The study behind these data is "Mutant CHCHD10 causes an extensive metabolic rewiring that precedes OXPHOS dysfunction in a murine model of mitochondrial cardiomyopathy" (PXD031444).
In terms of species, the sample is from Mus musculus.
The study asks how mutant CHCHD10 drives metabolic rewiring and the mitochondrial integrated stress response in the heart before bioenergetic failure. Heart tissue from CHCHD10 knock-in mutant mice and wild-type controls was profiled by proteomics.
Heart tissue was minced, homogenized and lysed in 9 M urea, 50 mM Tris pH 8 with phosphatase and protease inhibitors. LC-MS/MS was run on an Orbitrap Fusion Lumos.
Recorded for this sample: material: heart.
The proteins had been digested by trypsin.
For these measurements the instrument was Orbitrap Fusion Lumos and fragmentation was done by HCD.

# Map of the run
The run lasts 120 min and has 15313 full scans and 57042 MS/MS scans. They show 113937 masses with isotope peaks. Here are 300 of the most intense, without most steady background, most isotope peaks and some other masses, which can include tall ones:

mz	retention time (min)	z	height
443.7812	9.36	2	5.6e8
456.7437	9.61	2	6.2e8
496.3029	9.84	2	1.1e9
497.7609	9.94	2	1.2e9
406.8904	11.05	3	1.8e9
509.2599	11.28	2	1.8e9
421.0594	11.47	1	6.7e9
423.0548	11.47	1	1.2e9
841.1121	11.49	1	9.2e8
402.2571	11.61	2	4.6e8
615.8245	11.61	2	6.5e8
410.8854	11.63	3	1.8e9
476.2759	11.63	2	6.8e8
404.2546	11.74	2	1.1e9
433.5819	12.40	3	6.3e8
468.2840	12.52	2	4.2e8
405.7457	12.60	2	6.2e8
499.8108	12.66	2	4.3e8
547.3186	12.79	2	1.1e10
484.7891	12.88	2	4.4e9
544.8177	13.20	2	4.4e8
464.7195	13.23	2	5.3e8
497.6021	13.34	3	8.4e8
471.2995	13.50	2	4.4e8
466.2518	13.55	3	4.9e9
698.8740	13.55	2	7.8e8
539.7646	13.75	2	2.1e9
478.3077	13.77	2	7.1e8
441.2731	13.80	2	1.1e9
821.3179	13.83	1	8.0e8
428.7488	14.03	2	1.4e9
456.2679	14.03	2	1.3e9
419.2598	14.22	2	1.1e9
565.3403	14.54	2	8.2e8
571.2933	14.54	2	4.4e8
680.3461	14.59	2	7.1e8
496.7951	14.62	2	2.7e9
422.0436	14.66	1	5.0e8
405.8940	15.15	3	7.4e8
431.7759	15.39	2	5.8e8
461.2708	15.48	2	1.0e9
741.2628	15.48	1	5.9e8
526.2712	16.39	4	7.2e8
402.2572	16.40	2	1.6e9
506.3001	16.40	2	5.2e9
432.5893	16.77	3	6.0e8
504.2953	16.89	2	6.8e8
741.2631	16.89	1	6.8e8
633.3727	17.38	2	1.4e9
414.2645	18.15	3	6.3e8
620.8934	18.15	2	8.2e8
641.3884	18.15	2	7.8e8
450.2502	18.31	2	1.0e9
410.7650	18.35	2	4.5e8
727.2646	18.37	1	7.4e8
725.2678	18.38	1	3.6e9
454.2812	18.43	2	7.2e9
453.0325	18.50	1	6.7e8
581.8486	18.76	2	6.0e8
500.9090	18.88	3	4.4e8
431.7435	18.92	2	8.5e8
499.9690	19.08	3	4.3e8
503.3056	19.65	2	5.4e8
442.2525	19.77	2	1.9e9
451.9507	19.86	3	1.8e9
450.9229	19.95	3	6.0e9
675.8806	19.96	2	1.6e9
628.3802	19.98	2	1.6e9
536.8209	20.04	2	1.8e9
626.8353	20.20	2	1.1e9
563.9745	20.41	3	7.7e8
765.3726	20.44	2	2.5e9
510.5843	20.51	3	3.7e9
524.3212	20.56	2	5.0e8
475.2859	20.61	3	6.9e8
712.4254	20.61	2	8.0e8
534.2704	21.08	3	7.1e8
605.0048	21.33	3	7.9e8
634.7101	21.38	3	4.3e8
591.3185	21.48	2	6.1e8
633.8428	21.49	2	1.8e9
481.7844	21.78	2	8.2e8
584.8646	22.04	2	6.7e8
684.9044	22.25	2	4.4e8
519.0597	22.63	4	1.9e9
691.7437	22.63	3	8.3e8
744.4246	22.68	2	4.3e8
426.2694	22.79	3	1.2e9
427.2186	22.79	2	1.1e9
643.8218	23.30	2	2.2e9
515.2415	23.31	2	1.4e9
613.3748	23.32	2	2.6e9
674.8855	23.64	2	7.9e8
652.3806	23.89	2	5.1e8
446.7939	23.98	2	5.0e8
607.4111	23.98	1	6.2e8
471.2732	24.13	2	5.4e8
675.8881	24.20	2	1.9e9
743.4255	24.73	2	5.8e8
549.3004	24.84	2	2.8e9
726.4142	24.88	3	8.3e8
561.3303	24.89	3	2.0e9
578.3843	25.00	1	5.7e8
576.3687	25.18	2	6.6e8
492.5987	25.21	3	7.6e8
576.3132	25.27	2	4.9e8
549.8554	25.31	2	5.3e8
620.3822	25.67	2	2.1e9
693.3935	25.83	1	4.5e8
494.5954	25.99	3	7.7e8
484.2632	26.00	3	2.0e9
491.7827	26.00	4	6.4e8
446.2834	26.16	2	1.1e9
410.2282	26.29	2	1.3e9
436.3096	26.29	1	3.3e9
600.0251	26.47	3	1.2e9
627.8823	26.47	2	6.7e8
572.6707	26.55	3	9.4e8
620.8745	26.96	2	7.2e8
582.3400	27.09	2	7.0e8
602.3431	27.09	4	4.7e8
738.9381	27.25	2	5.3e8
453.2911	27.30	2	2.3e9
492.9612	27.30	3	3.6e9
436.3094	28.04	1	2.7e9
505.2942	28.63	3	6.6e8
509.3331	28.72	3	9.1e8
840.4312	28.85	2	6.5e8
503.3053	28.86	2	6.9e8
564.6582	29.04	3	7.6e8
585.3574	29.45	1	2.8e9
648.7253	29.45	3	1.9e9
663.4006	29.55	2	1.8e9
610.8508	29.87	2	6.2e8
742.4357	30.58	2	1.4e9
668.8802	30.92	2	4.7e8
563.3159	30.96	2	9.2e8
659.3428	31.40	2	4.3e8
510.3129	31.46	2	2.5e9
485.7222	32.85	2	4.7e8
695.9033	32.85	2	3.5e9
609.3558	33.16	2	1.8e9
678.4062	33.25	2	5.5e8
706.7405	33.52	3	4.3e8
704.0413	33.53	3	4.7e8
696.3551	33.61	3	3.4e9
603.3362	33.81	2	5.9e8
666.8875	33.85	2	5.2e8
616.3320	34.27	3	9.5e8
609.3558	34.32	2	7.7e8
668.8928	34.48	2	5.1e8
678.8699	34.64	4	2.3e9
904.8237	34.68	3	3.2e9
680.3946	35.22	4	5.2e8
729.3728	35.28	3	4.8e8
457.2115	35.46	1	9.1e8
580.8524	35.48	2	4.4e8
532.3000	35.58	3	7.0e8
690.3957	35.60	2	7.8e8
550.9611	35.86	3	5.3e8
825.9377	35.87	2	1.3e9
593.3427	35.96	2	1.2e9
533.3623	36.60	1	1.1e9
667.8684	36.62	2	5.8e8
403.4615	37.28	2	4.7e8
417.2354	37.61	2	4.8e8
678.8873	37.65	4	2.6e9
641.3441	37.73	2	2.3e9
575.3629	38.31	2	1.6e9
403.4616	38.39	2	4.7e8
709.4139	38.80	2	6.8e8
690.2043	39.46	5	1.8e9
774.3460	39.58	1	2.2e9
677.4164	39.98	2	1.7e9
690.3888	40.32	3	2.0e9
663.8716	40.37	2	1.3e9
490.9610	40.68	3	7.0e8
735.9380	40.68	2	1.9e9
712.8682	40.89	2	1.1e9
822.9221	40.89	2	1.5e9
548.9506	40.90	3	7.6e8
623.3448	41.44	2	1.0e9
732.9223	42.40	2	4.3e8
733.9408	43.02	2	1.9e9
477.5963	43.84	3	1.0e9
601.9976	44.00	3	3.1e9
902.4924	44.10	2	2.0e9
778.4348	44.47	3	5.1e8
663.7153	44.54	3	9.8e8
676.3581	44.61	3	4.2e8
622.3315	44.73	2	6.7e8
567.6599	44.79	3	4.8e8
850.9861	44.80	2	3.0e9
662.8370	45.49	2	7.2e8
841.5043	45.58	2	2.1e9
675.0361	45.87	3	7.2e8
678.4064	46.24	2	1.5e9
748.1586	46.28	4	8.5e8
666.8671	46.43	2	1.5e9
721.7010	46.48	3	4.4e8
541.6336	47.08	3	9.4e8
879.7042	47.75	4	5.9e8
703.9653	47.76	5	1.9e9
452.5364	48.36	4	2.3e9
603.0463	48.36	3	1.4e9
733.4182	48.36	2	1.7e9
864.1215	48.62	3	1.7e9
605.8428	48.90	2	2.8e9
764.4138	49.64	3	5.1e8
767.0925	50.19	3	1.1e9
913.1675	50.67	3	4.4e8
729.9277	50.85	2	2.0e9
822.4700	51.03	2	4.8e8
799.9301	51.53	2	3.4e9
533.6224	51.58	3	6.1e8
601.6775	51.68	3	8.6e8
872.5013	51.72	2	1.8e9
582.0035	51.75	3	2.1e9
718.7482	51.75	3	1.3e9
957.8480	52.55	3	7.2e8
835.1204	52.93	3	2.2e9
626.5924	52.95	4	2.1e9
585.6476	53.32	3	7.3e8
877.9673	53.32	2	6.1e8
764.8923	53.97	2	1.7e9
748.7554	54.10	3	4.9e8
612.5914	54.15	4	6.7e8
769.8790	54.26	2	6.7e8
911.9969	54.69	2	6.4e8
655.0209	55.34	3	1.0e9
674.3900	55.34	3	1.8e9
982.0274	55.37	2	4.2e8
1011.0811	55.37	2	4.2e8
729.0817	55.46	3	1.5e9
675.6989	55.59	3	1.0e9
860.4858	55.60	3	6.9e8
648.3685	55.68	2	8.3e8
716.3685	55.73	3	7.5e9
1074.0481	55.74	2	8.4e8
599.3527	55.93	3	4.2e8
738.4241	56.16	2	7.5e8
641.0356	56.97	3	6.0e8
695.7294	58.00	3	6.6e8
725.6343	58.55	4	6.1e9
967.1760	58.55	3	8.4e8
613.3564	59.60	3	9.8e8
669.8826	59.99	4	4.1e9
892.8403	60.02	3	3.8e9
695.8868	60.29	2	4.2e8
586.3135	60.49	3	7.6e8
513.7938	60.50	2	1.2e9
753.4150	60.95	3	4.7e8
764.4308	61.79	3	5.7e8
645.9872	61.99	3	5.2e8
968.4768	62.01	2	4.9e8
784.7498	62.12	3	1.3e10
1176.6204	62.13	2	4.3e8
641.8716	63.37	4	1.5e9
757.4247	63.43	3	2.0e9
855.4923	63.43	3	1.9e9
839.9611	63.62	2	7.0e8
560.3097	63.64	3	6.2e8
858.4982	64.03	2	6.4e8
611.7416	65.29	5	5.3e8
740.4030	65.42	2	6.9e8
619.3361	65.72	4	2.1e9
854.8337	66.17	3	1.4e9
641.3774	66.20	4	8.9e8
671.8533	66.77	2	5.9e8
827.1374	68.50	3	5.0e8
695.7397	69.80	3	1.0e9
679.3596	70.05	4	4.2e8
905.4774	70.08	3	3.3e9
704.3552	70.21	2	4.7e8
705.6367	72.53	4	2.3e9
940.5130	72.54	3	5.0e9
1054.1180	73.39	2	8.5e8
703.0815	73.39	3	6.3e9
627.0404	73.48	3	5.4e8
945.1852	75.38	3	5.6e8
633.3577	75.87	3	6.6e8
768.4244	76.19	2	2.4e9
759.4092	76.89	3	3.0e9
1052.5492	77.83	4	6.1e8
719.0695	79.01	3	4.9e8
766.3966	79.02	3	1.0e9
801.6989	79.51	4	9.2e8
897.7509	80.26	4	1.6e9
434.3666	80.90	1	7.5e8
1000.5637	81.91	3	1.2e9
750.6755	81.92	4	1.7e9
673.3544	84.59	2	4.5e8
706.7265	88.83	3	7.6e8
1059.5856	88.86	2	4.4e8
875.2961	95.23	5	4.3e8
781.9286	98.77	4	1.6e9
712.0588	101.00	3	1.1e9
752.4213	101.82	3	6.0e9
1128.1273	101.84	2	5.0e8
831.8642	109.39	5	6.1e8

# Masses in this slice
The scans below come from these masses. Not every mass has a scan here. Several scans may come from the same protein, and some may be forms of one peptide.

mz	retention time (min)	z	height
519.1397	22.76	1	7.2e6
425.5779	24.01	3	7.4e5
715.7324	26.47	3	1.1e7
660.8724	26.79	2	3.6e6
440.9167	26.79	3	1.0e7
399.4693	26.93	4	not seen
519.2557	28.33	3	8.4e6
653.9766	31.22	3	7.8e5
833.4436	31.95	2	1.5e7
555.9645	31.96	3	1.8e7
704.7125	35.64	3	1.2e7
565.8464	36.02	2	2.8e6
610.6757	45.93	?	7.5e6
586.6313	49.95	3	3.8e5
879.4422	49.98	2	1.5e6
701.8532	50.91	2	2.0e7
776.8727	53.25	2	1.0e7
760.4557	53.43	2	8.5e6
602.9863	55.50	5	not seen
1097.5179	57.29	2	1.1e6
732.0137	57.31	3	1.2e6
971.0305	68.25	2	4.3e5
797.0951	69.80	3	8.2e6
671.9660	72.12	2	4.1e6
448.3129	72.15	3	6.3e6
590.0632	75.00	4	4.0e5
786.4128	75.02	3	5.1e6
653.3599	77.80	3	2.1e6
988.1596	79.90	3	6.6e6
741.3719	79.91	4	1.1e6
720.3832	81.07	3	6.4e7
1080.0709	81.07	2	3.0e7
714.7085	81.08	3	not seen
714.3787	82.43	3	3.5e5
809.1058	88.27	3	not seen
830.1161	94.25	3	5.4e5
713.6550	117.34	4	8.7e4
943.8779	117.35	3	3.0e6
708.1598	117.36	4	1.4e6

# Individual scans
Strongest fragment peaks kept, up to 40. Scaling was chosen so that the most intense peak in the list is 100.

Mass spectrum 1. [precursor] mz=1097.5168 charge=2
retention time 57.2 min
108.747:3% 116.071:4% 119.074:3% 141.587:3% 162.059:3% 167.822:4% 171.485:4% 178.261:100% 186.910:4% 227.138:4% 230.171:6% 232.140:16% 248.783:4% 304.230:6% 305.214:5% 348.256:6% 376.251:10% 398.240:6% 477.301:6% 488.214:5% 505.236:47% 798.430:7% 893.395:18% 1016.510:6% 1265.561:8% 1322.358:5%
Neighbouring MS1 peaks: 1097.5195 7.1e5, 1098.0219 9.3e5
Call: [TMTpro]-ATFSSMSGLDSVSDSGEGR (confidence 90%)
From: LIM domain only 7 (Lmo7, A0AAQ4VMW3)
Peak annotations: y2 232.14, intact tag 305.21, a1 348.26, b1 376.25, b2 477.30, y5-NH3 488.21, y5 505.24, b5 798.43, y9 893.40, b7 1016.51, y13 1265.56

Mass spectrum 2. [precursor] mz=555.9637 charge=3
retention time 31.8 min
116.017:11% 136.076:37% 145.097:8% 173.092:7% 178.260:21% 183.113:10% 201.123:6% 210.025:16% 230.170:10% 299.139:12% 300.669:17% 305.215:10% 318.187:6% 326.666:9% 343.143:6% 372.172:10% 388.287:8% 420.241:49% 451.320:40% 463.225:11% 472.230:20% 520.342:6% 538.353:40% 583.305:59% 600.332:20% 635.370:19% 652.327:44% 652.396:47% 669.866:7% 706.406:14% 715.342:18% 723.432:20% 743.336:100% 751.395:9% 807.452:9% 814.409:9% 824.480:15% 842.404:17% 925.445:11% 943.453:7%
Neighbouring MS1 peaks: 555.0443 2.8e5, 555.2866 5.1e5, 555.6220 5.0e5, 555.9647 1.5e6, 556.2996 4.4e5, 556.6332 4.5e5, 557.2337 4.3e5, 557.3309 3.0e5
Call: [TMTpro]-DYC[Carbamidomethyl]VTANSK[TMTpro] (confidence 99%)
From: L-lactate dehydrogenase A chain (Ldha, P06151)
Peak annotations: imm Y 136.08, TA-CO internal 145.10, TA internal 173.09, VT-H2O internal 183.11, VT internal 201.12, intact tag 305.22, y3-NH3^2 318.19, b1 420.24, y1 451.32, y2-H2O 520.34, y2 538.35, b2 583.31, y3-NH3 635.37, y3 652.40, y4-NH3 706.41, a3 715.34, y4 723.43, b3 743.34, y5-NH3 807.45, a4 814.41, y5 824.48, b4 842.40, b5-H2O 925.45, b5 943.45

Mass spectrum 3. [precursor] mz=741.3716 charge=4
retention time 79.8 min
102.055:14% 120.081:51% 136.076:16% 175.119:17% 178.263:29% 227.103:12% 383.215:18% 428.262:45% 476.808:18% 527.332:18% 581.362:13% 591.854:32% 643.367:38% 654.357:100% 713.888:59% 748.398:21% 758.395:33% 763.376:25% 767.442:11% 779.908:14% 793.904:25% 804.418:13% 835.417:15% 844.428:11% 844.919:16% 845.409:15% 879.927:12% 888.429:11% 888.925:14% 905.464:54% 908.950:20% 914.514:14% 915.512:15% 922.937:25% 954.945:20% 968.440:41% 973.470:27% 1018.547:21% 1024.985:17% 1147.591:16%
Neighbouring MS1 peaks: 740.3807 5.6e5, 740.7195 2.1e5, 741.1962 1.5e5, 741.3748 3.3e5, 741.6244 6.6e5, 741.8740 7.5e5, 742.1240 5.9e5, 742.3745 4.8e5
Call: [TMTpro]-YIVDADDRSGEYSC[Carbamidomethyl]IFLPEPVGR (confidence 90%)
From: Basigin (Bsg, P18572)
Peak annotations: imm E 102.06, imm F 120.08, imm Y 136.08, y1 175.12, y4 428.26, b2 581.36, y6 654.36, b11^2 763.38, y7 767.44, b13^2 888.43, b13^2 M+1 888.93, y8 914.51, y8 M+1 915.51, b14^2 968.44, b15^2 1024.99

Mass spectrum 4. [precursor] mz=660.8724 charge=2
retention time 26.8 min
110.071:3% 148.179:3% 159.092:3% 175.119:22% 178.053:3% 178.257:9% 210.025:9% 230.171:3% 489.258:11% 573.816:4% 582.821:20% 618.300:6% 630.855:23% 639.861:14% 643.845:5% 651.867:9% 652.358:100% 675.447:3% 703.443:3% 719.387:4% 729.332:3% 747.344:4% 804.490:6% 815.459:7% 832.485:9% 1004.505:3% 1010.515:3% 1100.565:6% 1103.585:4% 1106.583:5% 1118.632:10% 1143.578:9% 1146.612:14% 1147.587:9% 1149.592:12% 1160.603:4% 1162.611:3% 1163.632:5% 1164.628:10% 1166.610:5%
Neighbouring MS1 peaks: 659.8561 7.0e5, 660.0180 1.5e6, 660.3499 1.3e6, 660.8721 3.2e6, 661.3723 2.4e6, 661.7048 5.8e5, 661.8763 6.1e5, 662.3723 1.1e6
Call: [TMTpro]-LREEWQR (confidence 98%)
From: LIM domain only 7 (Lmo7, A0AAQ4VMW3)
Peak annotations: imm W 159.09, y1 175.12, y3 489.26, b6^2 573.82, y4 618.30, p-H2O^2 651.87, p-NH3^2 652.36, a3 675.45, b3 703.44, y5-H2O 729.33, y5 747.34, a4 804.49, b4-NH3 815.46, b4 832.49

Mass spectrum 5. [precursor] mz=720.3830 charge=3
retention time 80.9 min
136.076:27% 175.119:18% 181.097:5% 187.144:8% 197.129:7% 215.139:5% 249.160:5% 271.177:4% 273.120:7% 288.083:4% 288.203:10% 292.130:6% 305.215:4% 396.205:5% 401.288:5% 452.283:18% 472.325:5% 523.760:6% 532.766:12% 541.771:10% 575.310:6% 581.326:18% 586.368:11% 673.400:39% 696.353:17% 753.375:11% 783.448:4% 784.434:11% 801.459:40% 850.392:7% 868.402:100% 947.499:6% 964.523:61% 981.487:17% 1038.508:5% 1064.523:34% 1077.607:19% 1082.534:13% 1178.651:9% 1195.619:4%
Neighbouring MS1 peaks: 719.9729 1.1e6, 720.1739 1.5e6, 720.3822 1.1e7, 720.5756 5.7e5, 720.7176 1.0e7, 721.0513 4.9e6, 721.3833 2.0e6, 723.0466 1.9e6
Call: [TMTpro]-FEDGDLTLYQSNAILR (confidence 99%)
From: Glutathione S-transferase P 2 (Gstp2, P46425) (or a close relative)
Peak annotations: imm Y 136.08, y1 175.12, LT-CO internal 187.14, LT-H2O internal 197.13, LT internal 215.14, y2-NH3 271.18, SNA internal 273.12, DGD internal 288.08, y2 288.20, YQ internal 292.13, intact tag 305.22, y3 401.29, b1 452.28, y4 472.33, b2 581.33, y5 586.37, y6 673.40, b3 696.35, b4 753.38, y7-H2O 783.45, y7-NH3 784.43, y7 801.46, b5-H2O 850.39, b5 868.40, y8-NH3 947.50, y8 964.52, b6 981.49, b7-H2O 1064.52, y9 1077.61, b7 1082.53, y10 1178.65, b8 1195.62

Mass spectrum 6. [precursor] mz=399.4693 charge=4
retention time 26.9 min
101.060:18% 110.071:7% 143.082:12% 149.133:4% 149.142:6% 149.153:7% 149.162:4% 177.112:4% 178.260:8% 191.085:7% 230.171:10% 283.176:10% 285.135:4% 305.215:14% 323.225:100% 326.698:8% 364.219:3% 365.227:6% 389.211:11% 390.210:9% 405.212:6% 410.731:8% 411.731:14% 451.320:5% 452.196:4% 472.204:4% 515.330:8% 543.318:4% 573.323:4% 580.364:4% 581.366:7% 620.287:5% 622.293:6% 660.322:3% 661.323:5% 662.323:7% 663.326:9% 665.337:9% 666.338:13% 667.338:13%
Call: unassigned

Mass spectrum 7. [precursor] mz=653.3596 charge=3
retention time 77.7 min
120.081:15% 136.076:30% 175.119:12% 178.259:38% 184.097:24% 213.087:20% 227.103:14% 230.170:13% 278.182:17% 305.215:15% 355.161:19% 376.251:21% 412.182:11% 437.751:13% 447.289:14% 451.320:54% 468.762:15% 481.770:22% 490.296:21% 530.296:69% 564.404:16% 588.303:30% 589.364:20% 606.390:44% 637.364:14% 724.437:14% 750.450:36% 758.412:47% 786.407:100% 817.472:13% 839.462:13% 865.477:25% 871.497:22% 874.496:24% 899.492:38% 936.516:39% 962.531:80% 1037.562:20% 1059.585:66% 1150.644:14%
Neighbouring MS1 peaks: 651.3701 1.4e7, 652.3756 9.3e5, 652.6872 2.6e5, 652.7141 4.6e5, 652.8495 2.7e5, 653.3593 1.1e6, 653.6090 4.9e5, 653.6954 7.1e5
Call: [TMTpro]-AANN[Ammonia-loss]GALPPDLSYIVR (confidence 35%); else [TMTpro]-AAN[Ammonia-loss]NGALPPDLSYIVR (confidence 35%)
From: Cytochrome c1, heme protein, mitochondrial (Cyc1, Q9D0M3), if the peptide is right
Peak annotations (best match): imm Y 136.08, y1 175.12, PD internal 213.09, intact tag 305.22, b1 376.25, b2 447.29, y8^2 481.77, y9^2 530.30, y5 637.36, y6 750.45, a6 758.41, b6 786.41, y7 865.48, a7 871.50, b7 899.49, y8 962.53, y9 1059.59

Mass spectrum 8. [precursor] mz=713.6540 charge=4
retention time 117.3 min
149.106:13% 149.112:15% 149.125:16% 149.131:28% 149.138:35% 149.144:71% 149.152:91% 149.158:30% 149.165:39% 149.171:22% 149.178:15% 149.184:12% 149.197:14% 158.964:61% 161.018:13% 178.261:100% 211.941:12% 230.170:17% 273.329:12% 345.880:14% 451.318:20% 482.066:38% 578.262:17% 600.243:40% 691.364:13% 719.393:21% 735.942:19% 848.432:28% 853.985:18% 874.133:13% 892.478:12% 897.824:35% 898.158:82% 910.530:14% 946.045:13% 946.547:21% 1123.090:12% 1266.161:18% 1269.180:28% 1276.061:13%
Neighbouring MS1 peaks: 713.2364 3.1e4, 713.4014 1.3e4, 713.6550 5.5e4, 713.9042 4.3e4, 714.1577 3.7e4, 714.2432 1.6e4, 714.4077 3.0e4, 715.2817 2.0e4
Call: [TMTpro]-DLADELALVDVMEDK[TMTpro]LK[TMTpro] plus a sodium ion in place of a proton (+21.982 Da), site not determined (confidence 40%)
From: L-lactate dehydrogenase A chain (Ldha, P06151), if the peptide is right
Peak annotations: y1 451.32, b4 719.39, y7^2 735.94, b5 848.43, y9^2 853.99, y10^2 910.53, y11^2 946.05, y11^2 M+1 946.55

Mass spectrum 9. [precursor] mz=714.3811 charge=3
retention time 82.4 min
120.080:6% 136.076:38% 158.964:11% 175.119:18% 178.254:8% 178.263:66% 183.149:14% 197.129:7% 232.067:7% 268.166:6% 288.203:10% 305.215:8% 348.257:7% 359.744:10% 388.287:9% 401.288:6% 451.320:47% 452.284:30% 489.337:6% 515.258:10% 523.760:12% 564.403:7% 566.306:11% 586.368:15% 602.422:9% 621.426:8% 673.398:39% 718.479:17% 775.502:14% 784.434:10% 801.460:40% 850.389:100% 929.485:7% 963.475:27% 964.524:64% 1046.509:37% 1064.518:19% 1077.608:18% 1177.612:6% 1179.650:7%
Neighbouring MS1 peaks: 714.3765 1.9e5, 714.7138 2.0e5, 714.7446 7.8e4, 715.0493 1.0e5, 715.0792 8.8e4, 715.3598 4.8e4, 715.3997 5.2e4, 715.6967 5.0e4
Call: [TMTpro]-FEDGD[Dehydrated]LTLYQSNAILR (confidence 35%); else [TMTpro]-FED[Dehydrated]GDLTLYQSNAILR (confidence 35%); else [TMTpro]-FE[Dehydrated]DGDLTLYQSNAILR (confidence 20%)
From: Glutathione S-transferase P 2 (Gstp2, P46425) (or a close relative)
Peak annotations (best match): imm F 120.08, imm Y 136.08, y1 175.12, y2 288.20, intact tag 305.22, y3 401.29, b1 452.28, y5 586.37, y6 673.40, y7-NH3 784.43, y7 801.46, b5 850.39, b6 963.48, y8 964.52, b7-H2O 1046.51, b7 1064.52, y9 1077.61, b8 1177.61

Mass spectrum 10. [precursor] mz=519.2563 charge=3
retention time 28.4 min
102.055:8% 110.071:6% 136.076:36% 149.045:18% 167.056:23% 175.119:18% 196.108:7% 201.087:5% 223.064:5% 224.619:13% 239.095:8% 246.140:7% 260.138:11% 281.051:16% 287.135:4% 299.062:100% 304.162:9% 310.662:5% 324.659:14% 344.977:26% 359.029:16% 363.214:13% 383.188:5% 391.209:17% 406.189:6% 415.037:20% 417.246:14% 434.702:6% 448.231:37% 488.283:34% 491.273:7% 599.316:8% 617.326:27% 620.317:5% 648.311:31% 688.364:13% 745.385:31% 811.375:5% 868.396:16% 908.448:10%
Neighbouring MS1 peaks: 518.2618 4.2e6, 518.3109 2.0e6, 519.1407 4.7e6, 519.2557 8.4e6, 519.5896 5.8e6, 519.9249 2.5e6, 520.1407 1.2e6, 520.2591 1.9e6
Call: no reliable match

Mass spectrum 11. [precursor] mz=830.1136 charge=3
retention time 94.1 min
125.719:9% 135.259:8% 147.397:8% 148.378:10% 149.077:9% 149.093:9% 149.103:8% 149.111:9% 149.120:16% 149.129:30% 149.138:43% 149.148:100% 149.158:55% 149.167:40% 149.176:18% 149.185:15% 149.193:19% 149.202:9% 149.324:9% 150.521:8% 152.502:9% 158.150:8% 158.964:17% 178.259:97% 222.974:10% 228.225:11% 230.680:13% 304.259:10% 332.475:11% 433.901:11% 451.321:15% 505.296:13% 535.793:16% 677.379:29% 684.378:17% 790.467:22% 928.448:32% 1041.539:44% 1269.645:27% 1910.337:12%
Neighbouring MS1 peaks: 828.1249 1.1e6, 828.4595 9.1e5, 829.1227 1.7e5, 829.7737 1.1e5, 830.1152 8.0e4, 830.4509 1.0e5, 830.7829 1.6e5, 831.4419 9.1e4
Call: [TMTpro]-SPTSINTTLDILEDTTLGHR (confidence 90%)
From: Sodium channel protein type 7 subunit alpha (Scn7a, B1AYL1)
Peak annotations: b4 677.38, y6 684.38, b5 790.47, y8 928.45, y9 1041.54, y11 1269.65

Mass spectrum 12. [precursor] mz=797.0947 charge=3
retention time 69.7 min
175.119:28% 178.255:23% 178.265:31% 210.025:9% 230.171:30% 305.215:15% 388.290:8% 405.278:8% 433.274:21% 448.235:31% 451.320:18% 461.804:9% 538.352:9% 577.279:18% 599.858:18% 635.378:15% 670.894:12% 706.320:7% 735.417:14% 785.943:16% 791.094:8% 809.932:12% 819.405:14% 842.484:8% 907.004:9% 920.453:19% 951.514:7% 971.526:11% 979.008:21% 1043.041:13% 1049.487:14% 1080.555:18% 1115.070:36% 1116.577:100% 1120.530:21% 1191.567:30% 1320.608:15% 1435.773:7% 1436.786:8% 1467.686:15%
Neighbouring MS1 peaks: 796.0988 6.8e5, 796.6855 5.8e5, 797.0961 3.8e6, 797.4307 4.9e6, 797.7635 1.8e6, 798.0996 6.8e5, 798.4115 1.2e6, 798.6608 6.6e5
Call: [TMTpro]-QGK[TMTpro]FEAAETLEEAAMR (confidence 99%)
From: Kinesin light chain 1 (Klc1, O88447)
Peak annotations: y1 175.12, intact tag 305.22, a1 405.28, b1 433.27, y4 448.24, b3^2 461.80, y5 577.28, b5^2 599.86, b6^2 635.38, b7^2 670.89, y6 706.32, b8^2 735.42, b9^2 785.94, p-H2O^3 791.09, y7 819.41, b10^2 842.48, b11^2 907.00, y8 920.45, b12^2 971.53, y15^2 979.01, y9 1049.49, y10 1120.53, y11 1191.57, y12 1320.61, y13 1467.69

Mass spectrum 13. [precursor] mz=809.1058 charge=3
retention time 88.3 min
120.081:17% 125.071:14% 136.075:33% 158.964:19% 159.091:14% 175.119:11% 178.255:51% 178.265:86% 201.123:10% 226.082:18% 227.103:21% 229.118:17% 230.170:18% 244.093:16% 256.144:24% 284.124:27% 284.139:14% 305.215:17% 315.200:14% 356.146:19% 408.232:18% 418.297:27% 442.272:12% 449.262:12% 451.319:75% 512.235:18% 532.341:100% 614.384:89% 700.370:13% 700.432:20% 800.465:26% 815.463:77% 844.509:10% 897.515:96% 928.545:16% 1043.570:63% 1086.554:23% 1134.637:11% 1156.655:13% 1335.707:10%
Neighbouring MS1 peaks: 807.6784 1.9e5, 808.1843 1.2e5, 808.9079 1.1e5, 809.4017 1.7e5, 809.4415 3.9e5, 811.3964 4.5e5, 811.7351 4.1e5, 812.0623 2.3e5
Call: [TMTpro]-INPADIDLENEPWYK[TMTpro] (confidence 99%)
From: Isoform 2 of Sorbin and SH3 domain-containing protein 2 (Sorbs2, Q3UTJ2-2) (or a close relative)
Peak annotations: imm Y 136.08, imm W 159.09, DI-CO internal 201.12, EN-H2O internal 226.08, EP internal 227.10, DI internal 229.12, EN internal 244.09, PW-CO internal 256.14, PAD internal 284.12, PW internal 284.14, intact tag 305.22, b1 418.30, y4^2 449.26, y1 451.32, PADID internal 512.24, b2 532.34, y2 614.38, b4 700.43, y3 800.47, b5 815.46, y4 897.52, b6 928.55, b7 1043.57, b8 1156.66

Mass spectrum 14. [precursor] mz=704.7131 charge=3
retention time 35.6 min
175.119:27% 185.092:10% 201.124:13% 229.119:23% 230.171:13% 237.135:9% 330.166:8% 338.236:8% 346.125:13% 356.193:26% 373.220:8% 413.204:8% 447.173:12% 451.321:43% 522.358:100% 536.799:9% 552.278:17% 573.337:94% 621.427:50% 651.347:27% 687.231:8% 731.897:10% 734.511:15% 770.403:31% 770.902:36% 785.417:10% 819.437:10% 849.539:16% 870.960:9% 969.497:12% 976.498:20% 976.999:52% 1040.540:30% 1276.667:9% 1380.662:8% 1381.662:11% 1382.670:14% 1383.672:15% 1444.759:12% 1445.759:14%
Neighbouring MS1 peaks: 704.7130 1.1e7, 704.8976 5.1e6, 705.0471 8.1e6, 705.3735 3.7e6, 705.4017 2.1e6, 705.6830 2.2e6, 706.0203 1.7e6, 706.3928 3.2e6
Call: [TMTpro]-SC[Carbamidomethyl]VPAPRPSAPDLSPTR (confidence 99%)
From: Isoform 2 of Sorbin and SH3 domain-containing protein 2 (Sorbs2, Q3UTJ2-2) (or a close relative)
Peak annotations: y1 175.12, y3-NH3 356.19, y3 373.22, PDLS internal 413.20, b7^2 536.80, b2 552.28, y5 573.34, b3 651.35, b12^2 770.40, b12^2 M+1 770.90, y7 785.42, b5 819.44, y10 1040.54, y12-NH3 1276.67, y14-NH3 1444.76, y14-NH3 M+1 1445.76

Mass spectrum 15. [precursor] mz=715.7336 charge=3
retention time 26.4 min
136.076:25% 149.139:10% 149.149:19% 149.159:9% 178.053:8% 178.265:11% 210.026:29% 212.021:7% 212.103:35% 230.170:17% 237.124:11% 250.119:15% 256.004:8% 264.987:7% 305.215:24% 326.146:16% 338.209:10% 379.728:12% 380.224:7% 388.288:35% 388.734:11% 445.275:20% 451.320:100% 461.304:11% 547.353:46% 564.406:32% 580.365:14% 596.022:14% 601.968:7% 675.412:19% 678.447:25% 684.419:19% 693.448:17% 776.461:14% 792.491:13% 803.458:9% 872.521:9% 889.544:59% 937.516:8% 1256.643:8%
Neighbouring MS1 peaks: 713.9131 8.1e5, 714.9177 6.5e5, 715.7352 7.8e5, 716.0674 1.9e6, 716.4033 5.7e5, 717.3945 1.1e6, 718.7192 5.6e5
Call: NK[TMTpro]QTYSTEPNNLK[TMTpro] (confidence 99%)
From: Large ribosomal subunit protein eL28 (Rpl28, P41105)
Peak annotations: imm Y 136.08, PN internal 212.10, intact tag 305.22, PNN internal 326.15, b3^2 338.21, b4-H2O^2 379.73, b4-NH3^2 380.22, b4^2 388.73, y5^2 445.28, y1 451.32, b2 547.35, y2 564.41, b3 675.41, y3 678.45, b4 776.46, y4 792.49, y5-NH3 872.52, y5 889.54, b8 1256.64

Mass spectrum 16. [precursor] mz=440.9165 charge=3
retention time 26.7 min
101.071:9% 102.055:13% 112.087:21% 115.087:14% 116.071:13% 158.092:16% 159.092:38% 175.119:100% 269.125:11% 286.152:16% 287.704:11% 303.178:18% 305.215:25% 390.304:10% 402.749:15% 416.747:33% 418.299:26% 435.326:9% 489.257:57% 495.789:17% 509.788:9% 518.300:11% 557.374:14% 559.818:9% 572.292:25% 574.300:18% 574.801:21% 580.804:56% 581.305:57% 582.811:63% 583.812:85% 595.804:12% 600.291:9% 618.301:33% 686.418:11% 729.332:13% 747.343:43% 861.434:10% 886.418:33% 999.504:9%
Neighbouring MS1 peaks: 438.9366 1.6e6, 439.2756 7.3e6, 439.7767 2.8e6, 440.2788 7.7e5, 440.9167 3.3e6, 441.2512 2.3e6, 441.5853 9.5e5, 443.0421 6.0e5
Same neutral mass as scan 4, at another charge and at about the same time. Recurring here: scan 4's y1, y3, y4 and y5.
Call: [TMTpro]-LREEWQR (confidence 99%)
From: LIM domain only 7 (Lmo7, A0AAQ4VMW3)
Peak annotations: imm Q 101.07, imm E 102.06, imm R-NH3 112.09, y1-NH3 158.09, imm W 159.09, y1 175.12, y2-NH3 286.15, b2^2 287.70, y2 303.18, intact tag 305.22, a1 390.30, b4^2 416.75, b1 418.30, y3 489.26, b5^2 509.79, b2-NH3 557.37, y4-H2O 600.29, y4 618.30, b3-NH3 686.42, y5-H2O 729.33, y5 747.34, y6-NH3 886.42

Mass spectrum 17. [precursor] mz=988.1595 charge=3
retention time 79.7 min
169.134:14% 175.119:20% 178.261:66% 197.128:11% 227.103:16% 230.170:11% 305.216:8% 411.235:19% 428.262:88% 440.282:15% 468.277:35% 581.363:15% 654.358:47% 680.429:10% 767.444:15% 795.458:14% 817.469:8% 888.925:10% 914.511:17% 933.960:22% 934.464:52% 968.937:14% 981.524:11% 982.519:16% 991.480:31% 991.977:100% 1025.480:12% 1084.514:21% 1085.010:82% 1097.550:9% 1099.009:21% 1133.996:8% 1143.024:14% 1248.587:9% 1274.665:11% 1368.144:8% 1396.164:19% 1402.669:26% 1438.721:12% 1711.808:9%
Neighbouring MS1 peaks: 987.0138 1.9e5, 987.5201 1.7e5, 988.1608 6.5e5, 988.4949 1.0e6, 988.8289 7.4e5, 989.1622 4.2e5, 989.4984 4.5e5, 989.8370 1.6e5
The same neutral mass as scan 3, at another charge and at about the same time. The peaks in common include that scan's b2, y1, y4, y6, y7 and y8.
Call: [TMTpro]-YIVDADDRSGEYSC[Carbamidomethyl]IFLPEPVGR (confidence 99%)
From: Basigin (Bsg, P18572)
Peak annotations: PV-CO internal 169.13, y1 175.12, PV internal 197.13, PE internal 227.10, intact tag 305.22, y4-NH3 411.24, y4 428.26, a1 440.28, b1 468.28, b2 581.36, y6 654.36, b3 680.43, y7 767.44, b4 795.46, y8 914.51, y16^2 933.96, b6 981.52, y17^2 991.48, y19^2 1084.51, y11 1274.67

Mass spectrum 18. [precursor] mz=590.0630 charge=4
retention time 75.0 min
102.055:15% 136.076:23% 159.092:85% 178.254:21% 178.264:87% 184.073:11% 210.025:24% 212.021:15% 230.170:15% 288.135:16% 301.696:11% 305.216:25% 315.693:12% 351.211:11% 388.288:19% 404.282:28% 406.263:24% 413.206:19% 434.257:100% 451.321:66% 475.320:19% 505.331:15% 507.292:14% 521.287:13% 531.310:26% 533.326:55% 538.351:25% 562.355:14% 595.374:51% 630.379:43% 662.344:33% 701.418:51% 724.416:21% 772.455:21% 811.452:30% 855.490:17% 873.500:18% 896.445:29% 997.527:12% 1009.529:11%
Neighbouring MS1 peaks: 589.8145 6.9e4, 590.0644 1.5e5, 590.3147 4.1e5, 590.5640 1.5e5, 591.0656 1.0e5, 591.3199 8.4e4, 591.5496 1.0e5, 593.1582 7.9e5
Call: [TMTpro]-EPVAATWEATWSEGSK[TMTpro] (confidence 99%)
From: LIM domain only 7 (Lmo7, A0AAQ4VMW3)
Peak annotations: imm E 102.06, imm W 159.09, TW internal 288.14, intact tag 305.22, a1 406.26, b1 434.26, y1 451.32, b2 531.31, y2 538.35, y3 595.37, b3 630.38, b4 701.42, y4 724.42, b5 772.46, y5 811.45, b6-H2O 855.49, b6 873.50, y6 997.53

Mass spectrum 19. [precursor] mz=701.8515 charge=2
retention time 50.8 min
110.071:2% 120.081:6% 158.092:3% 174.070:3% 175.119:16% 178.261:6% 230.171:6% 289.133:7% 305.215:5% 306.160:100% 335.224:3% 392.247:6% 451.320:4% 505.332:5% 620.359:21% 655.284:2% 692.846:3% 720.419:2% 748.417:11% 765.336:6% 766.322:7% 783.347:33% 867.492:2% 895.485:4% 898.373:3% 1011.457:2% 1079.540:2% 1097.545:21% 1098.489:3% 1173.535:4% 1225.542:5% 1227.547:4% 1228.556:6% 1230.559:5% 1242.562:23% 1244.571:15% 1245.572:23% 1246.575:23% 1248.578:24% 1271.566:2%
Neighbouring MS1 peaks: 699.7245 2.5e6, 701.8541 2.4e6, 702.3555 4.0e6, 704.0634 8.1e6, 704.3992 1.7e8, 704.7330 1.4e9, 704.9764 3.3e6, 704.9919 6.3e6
Call: [TMTpro]-SLDQFSDMR (confidence 99%)
From: LIM domain only 7 (Lmo7, A0AAQ4VMW3)
Peak annotations: imm F 120.08, y1-NH3 158.09, y1 175.12, y2-NH3 289.13, intact tag 305.22, y2 306.16, b1 392.25, b2 505.33, b3 620.36, y5 655.28, p-H2O^2 692.85, a4 720.42, b4 748.42, y6-H2O 765.34, y6-NH3 766.32, y6 783.35, a5 867.49, b5 895.49, y7 898.37, y8 1011.46, b7-H2O 1079.54, b7 1097.55

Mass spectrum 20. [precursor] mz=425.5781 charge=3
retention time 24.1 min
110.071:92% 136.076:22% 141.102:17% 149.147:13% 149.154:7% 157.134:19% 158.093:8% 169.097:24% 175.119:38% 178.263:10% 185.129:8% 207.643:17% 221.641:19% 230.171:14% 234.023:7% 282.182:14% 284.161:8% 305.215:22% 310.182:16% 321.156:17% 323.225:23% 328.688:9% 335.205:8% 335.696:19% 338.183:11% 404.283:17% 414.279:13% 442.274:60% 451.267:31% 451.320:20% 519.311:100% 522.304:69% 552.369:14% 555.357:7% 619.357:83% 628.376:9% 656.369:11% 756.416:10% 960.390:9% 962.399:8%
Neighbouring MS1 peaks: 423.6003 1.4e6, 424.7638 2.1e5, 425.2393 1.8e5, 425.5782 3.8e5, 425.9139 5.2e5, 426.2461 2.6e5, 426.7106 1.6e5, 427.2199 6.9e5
Call: [TMTpro]-VDHPALYR (confidence 99%)
From: Mitochondrial tRNA-specific 2-thiouridylase 1 (Trmu, Q9DAT5)
Peak annotations: imm H 110.07, imm Y 136.08, PA-CO internal 141.10, AL-CO internal 157.13, y1-NH3 158.09, PA internal 169.10, y1 175.12, AL internal 185.13, PAL internal 282.18, intact tag 305.22, y5^2 310.18, y2-NH3 321.16, b3^2 328.69, y2 338.18, b1 404.28, y3 451.27, b2 519.31, y4 522.30, y5 619.36, a3 628.38, b3 656.37, y6 756.42

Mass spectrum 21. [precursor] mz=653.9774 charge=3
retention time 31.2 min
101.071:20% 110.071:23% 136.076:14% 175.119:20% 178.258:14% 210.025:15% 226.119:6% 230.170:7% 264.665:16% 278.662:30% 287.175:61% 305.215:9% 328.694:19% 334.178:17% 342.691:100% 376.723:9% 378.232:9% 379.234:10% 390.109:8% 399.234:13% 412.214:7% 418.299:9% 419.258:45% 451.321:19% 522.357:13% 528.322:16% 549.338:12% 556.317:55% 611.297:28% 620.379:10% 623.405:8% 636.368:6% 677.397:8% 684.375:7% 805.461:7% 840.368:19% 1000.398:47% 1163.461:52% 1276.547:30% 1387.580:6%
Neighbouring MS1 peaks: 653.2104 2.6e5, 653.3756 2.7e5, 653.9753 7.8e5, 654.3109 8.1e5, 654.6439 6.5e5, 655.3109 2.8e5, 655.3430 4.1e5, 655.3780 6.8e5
Call: [TMTpro]-NHQLYC[Carbamidomethyl]NDC[Carbamidomethyl]YLR (confidence 99%)
From: LIM domain only 7 (Lmo7, A0AAQ4VMW3)
Peak annotations: imm Q 101.07, imm H 110.07, imm Y 136.08, y1 175.12, b2^2 278.66, intact tag 305.22, b3-NH3^2 334.18, b3^2 342.69, C[Carbamidomethyl]ND internal 390.11, b4^2 399.23, b1 419.26, a2 528.32, b2 556.32, y4 611.30, b3 684.38, y6 840.37, y7 1000.40, y8 1163.46, y9 1276.55, y10-NH3 1387.58

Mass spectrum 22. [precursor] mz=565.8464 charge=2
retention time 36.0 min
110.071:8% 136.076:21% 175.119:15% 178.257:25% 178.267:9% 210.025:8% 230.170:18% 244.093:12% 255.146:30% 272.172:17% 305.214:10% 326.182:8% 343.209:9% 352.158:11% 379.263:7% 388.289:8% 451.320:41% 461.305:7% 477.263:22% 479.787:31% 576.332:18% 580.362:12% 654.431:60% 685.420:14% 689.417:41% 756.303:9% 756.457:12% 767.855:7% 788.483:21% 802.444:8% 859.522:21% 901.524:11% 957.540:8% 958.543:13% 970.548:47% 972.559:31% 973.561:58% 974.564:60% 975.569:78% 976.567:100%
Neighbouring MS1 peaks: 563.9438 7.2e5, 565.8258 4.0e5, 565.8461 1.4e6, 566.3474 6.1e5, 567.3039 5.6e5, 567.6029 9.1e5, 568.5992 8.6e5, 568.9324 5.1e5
Call: [TMTpro]-GDVLVAPR (confidence 99%)
From: Mitochondrial tRNA-specific 2-thiouridylase 1 (Trmu, Q9DAT5)
Peak annotations: y1 175.12, y2-NH3 255.15, y2 272.17, intact tag 305.21, y3-NH3 326.18, y3 343.21, b2 477.26, b3 576.33, y6 654.43, b4 689.42, b5 788.48, b6 859.52

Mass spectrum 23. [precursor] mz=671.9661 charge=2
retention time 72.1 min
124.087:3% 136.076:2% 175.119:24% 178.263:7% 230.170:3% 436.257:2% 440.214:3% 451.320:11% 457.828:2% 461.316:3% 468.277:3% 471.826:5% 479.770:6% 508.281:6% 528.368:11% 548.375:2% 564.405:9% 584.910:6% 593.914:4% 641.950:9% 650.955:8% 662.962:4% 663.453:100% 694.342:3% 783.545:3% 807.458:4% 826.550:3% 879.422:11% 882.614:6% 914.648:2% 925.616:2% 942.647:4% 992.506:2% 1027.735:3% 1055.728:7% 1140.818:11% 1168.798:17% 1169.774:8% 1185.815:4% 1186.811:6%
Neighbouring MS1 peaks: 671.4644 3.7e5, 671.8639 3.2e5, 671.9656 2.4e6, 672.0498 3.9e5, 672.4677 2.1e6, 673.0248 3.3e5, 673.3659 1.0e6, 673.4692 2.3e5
Call: [TMTpro]-RVLGLVLLR (confidence 95%)
From: Small nuclear ribonucleoprotein-associated protein B (Snrpb, P27048) (or a close relative)
Peak annotations: y1 175.12, b1 461.32, b6^2 471.83, b7^2 528.37, b8^2 584.91, p-H2O^2 662.96, p-NH3^2 663.45, y7 783.55, b5-NH3 826.55, y8 882.61, a6 914.65, b6-NH3 925.62, b6 942.65, a7 1027.74, b7 1055.73

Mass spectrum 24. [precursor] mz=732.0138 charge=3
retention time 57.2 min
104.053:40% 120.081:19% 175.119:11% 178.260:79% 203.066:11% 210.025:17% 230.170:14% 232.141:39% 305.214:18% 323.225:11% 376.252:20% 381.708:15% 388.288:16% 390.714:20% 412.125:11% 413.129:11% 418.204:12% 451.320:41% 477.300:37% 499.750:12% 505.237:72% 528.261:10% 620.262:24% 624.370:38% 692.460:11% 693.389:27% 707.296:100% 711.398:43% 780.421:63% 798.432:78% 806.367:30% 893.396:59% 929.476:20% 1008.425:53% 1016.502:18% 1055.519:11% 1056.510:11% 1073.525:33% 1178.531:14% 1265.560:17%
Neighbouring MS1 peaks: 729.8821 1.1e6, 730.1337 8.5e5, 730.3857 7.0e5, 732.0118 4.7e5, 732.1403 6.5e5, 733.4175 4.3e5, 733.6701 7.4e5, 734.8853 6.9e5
The same neutral mass as scan 1, in a different charge state and at about the same time. Recurring here: scan 1's b1, b2, b5, b7, y2, y5, y9 and y13.
Call: [TMTpro]-ATFSSMSGLDSVSDSGEGR (confidence 99%)
From: LIM domain only 7 (Lmo7, A0AAQ4VMW3)
Peak annotations: imm M 104.05, imm F 120.08, y1 175.12, DS internal 203.07, y2 232.14, intact tag 305.21, b1 376.25, y4 418.20, b2 477.30, y5 505.24, y6 620.26, b3 624.37, b4-H2O 693.39, y7 707.30, b4 711.40, b5-H2O 780.42, b5 798.43, y8 806.37, y9 893.40, b6 929.48, y10 1008.43, b7 1016.50, b8-H2O 1055.52, b8 1073.53, y12 1178.53, y13 1265.56

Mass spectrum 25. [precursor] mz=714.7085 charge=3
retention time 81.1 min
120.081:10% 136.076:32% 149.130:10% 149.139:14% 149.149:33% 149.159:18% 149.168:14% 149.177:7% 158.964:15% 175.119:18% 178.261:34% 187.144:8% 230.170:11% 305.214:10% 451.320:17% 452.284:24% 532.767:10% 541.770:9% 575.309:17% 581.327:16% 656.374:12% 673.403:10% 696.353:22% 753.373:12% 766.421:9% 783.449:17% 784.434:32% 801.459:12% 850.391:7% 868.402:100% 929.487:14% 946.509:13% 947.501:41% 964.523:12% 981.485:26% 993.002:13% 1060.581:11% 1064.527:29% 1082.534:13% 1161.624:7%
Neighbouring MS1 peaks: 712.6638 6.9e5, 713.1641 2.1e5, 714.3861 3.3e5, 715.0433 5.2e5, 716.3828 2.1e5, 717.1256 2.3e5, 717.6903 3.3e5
Call: no reliable match

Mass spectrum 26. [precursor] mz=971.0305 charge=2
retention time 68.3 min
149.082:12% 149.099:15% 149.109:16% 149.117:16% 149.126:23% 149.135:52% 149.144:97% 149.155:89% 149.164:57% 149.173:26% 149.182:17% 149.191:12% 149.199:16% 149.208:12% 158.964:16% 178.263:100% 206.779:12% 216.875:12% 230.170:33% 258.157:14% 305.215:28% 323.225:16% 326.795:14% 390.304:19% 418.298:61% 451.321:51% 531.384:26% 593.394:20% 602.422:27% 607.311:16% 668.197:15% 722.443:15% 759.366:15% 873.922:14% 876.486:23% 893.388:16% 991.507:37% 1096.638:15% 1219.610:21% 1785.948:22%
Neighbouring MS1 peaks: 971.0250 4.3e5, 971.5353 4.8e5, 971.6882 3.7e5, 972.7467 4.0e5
Call: unassigned

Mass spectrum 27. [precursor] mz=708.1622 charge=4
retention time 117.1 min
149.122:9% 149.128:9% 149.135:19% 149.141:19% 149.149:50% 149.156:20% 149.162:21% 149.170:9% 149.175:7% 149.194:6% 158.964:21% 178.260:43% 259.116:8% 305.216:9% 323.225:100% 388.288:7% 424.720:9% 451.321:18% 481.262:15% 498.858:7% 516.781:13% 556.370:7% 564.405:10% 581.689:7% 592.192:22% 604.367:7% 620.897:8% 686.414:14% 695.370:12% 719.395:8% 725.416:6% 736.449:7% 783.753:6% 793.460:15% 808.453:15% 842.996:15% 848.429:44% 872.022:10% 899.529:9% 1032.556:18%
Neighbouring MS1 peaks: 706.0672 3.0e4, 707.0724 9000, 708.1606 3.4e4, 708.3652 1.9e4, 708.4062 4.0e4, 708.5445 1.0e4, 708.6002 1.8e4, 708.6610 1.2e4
Call: [TMTpro]-DLADELALVDVMEDK[TMTpro]LK[TMTpro] (confidence 99%)
From: L-lactate dehydrogenase A chain (Ldha, P06151)
Peak annotations: intact tag 305.22, y1 451.32, y3^2 498.86, y4^2 556.37, y2 564.41, b3 604.37, y5^2 620.90, y6^2 686.41, b4 719.40, y8^2 793.46, y9^2 843.00, b5 848.43, y10^2 899.53, b7 1032.56

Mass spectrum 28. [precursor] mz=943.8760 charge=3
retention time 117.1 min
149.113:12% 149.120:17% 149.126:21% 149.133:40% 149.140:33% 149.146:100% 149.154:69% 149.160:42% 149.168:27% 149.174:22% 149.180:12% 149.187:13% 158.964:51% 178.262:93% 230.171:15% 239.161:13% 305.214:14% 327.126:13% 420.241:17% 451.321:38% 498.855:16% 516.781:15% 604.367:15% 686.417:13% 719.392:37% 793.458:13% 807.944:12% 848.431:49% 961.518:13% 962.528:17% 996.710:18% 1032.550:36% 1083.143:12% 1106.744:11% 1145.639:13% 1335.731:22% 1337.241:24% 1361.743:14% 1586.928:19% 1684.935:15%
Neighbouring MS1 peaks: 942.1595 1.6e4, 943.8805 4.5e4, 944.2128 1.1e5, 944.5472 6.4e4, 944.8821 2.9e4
The same neutral mass as scan 27, at another charge and at about the same time. Shared peaks include scan 27's b3, b4, b5, b7, y1, y3^2, y6^2 and y8^2.
Call: [TMTpro]-DLADELALVDVMEDK[TMTpro]LK[TMTpro] (confidence 99%)
From: L-lactate dehydrogenase A chain (Ldha, P06151)
Peak annotations: intact tag 305.21, b1 420.24, y1 451.32, y3^2 498.86, b3 604.37, y6^2 686.42, b4 719.39, y8^2 793.46, b5 848.43, b6 961.52, y3 996.71, b7 1032.55, b8 1145.64

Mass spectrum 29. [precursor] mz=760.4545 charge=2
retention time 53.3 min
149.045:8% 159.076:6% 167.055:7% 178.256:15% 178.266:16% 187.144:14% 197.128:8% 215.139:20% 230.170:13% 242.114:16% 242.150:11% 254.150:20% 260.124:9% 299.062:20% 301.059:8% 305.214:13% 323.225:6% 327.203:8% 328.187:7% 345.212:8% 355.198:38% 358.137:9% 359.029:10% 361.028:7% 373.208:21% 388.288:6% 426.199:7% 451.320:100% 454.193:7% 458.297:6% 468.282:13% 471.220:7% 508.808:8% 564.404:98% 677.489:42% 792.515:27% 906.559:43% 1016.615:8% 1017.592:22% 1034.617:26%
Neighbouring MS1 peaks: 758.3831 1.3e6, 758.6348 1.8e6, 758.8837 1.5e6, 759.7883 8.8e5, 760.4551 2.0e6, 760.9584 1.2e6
Call: none found

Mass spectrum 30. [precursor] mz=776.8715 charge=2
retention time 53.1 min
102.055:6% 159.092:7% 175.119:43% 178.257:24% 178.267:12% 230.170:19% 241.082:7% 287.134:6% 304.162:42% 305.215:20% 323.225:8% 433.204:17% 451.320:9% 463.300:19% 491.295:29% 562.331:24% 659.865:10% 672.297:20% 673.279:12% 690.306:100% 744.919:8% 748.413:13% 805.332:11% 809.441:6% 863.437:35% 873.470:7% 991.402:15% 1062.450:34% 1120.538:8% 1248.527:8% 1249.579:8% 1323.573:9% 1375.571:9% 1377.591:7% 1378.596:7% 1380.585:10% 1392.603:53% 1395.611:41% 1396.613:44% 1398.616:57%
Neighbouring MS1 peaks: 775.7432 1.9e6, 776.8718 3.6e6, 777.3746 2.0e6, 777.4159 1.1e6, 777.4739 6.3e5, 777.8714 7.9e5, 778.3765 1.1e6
Call: [TMTpro]-WAWDQEEER (confidence 99%)
From: LIM domain only 7 (Lmo7, A0AAQ4VMW3)
Peak annotations: imm E 102.06, imm W 159.09, y1 175.12, y2-NH3 287.13, y2 304.16, intact tag 305.22, y3 433.20, a1 463.30, b1 491.30, b2 562.33, y5-H2O 672.30, y5-NH3 673.28, y5 690.31, b3 748.41, y6 805.33, b4 863.44, y8 1062.45, b6 1120.54, b7 1249.58

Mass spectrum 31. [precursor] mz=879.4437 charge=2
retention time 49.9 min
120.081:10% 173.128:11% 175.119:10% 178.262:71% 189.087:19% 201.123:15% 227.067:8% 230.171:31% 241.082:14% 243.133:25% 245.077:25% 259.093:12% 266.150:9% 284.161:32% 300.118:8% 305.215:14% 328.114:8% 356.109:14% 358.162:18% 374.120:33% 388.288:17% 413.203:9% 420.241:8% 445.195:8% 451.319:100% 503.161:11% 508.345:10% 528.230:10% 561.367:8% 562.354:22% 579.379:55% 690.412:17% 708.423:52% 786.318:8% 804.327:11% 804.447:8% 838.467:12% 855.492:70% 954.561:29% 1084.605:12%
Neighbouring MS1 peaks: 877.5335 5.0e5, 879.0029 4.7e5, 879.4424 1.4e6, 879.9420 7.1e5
Call: TSLEDEEVFEQK[TMTpro] (confidence 99%)
From: Mitochondrial tRNA-specific 2-thiouridylase 1 (Trmu, Q9DAT5)
Peak annotations: imm F 120.08, SL-CO internal 173.13, b2 189.09, SL internal 201.12, ED-H2O internal 227.07, EE-H2O internal 241.08, LE internal 243.13, ED internal 245.08, EE internal 259.09, b3-H2O 284.16, intact tag 305.22, EDE-H2O internal 356.11, LED internal 358.16, EDE internal 374.12, b4-H2O 413.20, SLED internal 445.20, y1 451.32, EDEE internal 503.16, b5-H2O 528.23, y2-H2O 561.37, y2-NH3 562.35, y2 579.38, y3-H2O 690.41, y3 708.42, b7-H2O 786.32, b7 804.33, y4-NH3 838.47, y4 855.49, y5 954.56

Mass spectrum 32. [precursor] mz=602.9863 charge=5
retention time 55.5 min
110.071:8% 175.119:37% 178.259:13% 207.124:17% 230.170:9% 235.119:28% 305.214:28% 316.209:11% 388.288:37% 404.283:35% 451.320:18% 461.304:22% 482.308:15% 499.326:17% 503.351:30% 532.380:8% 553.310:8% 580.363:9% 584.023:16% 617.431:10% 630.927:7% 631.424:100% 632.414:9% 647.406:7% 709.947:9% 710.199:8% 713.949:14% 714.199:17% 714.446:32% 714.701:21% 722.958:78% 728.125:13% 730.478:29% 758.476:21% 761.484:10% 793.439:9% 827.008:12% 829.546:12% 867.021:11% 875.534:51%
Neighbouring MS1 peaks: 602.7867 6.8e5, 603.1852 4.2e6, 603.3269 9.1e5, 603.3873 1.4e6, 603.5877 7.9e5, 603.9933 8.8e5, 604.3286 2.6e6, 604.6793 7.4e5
Call: [TMTpro]-VVQVVK[TMTpro]PHAPLIK[TMTpro]FPNRR (confidence 99%)
From: Alpha-ketoglutarate dehydrogenase component 4 (Kgd4, Q9CQX8)
Peak annotations: imm H 110.07, y1 175.12, PH-CO internal 207.12, PH internal 235.12, intact tag 305.21, b1 404.28, y9^3 482.31, b8^3 499.33, b2 503.35, VK[TMTpro] internal 532.38, y12^3 584.02, b6^2 631.42, y9-NH3^2 714.45, y9^2 722.96, y13^3 728.13, b4 730.48, y10^2 758.48, y11^2 827.01, b5 829.55, y12-NH3^2 867.02, y12^2 875.53

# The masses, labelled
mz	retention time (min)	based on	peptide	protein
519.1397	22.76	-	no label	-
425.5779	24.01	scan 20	[TMTpro]-VDHPALYR	Trmu
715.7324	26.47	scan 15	NK[TMTpro]QTYSTEPNNLK[TMTpro]	Rpl28
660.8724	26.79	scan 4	[TMTpro]-LREEWQR	Lmo7
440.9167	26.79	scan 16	[TMTpro]-LREEWQR	Lmo7
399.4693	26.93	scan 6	no label	-
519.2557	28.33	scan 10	no label	-
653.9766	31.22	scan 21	[TMTpro]-NHQLYC[Carbamidomethyl]NDC[Carbamidomethyl]YLR	Lmo7
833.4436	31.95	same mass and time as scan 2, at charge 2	[TMTpro]-DYC[Carbamidomethyl]VTANSK[TMTpro]	Ldha
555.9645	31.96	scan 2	[TMTpro]-DYC[Carbamidomethyl]VTANSK[TMTpro]	Ldha
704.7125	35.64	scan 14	[TMTpro]-SC[Carbamidomethyl]VPAPRPSAPDLSPTR	Sorbs2 (or a close relative)
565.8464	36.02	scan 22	[TMTpro]-GDVLVAPR	Trmu
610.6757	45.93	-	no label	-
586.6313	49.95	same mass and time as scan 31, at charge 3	TSLEDEEVFEQK[TMTpro]	Trmu
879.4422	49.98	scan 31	TSLEDEEVFEQK[TMTpro]	Trmu
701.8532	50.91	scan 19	[TMTpro]-SLDQFSDMR	Lmo7
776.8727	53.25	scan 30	[TMTpro]-WAWDQEEER	Lmo7
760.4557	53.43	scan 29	no label	-
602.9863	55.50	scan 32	[TMTpro]-VVQVVK[TMTpro]PHAPLIK[TMTpro]FPNRR	Kgd4
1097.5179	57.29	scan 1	[TMTpro]-ATFSSMSGLDSVSDSGEGR	Lmo7
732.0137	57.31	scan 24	[TMTpro]-ATFSSMSGLDSVSDSGEGR	Lmo7
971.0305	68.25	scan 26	no label	-
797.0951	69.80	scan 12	[TMTpro]-QGK[TMTpro]FEAAETLEEAAMR	Klc1
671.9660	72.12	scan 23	[TMTpro]-RVLGLVLLR	Snrpb (or a close relative)
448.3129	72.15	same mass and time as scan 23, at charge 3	[TMTpro]-RVLGLVLLR	Snrpb (or a close relative)
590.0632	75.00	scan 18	[TMTpro]-EPVAATWEATWSEGSK[TMTpro]	Lmo7
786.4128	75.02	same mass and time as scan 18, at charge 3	[TMTpro]-EPVAATWEATWSEGSK[TMTpro]	Lmo7
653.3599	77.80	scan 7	[TMTpro]-AANN[Ammonia-loss]GALPPDLSYIVR (only a guess)	Cyc1, if the peptide is right
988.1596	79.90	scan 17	[TMTpro]-YIVDADDRSGEYSC[Carbamidomethyl]IFLPEPVGR	Bsg
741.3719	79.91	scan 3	[TMTpro]-YIVDADDRSGEYSC[Carbamidomethyl]IFLPEPVGR	Bsg
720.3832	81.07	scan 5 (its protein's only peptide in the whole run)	[TMTpro]-FEDGDLTLYQSNAILR	Gstp2 (or a close relative) (rests on one peptide)
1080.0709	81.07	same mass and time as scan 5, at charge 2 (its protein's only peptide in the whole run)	[TMTpro]-FEDGDLTLYQSNAILR	Gstp2 (or a close relative) (rests on one peptide)
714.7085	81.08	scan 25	no label	-
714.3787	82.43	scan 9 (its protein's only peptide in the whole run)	[TMTpro]-FEDGD[Dehydrated]LTLYQSNAILR (site uncertain)	Gstp2 (or a close relative) (rests on one peptide)
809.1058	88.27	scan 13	[TMTpro]-INPADIDLENEPWYK[TMTpro]	Sorbs2 (or a close relative)
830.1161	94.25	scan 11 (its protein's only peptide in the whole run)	[TMTpro]-SPTSINTTLDILEDTTLGHR	Scn7a (rests on one peptide)
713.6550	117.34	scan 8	[TMTpro]-DLADELALVDVMEDK[TMTpro]LK[TMTpro] and a sodium ion in place of a proton (+21.982 Da), position not fixed by the fragments (only a guess)	Ldha, if the peptide is right
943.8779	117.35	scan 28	[TMTpro]-DLADELALVDVMEDK[TMTpro]LK[TMTpro]	Ldha
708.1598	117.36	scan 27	[TMTpro]-DLADELALVDVMEDK[TMTpro]LK[TMTpro]	Ldha

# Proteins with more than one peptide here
- Scans 1, 4, 16, 18, 19, 21, 24 and 30: 6 peptides of LIM domain only 7 (Lmo7, A0AAQ4VMW3). These scans cover residues 1000-1018, 1028-1036, 1231-1239, 1264-1270, 1301-1316 and 1693-1704 of its 1713 residues.
- Scans 2, 27 and 28: 2 peptides of L-lactate dehydrogenase A chain (Ldha, P06151). These scans cover residues 43-59 and 82-90 of its 332 residues. Scan 8 may belong here too.
- Scans 13 and 14: 2 peptides of Isoform 2 of Sorbin and SH3 domain-containing protein 2 (Sorbs2, Q3UTJ2-2). These scans cover residues 360-376 and 380-394 of its 1295 residues. Each could also come from a close relative.
- Scans 20, 22 and 31: 3 peptides of Mitochondrial tRNA-specific 2-thiouridylase 1 (Trmu, Q9DAT5). These scans cover residues 131-142 and 287-302 of its 417 residues.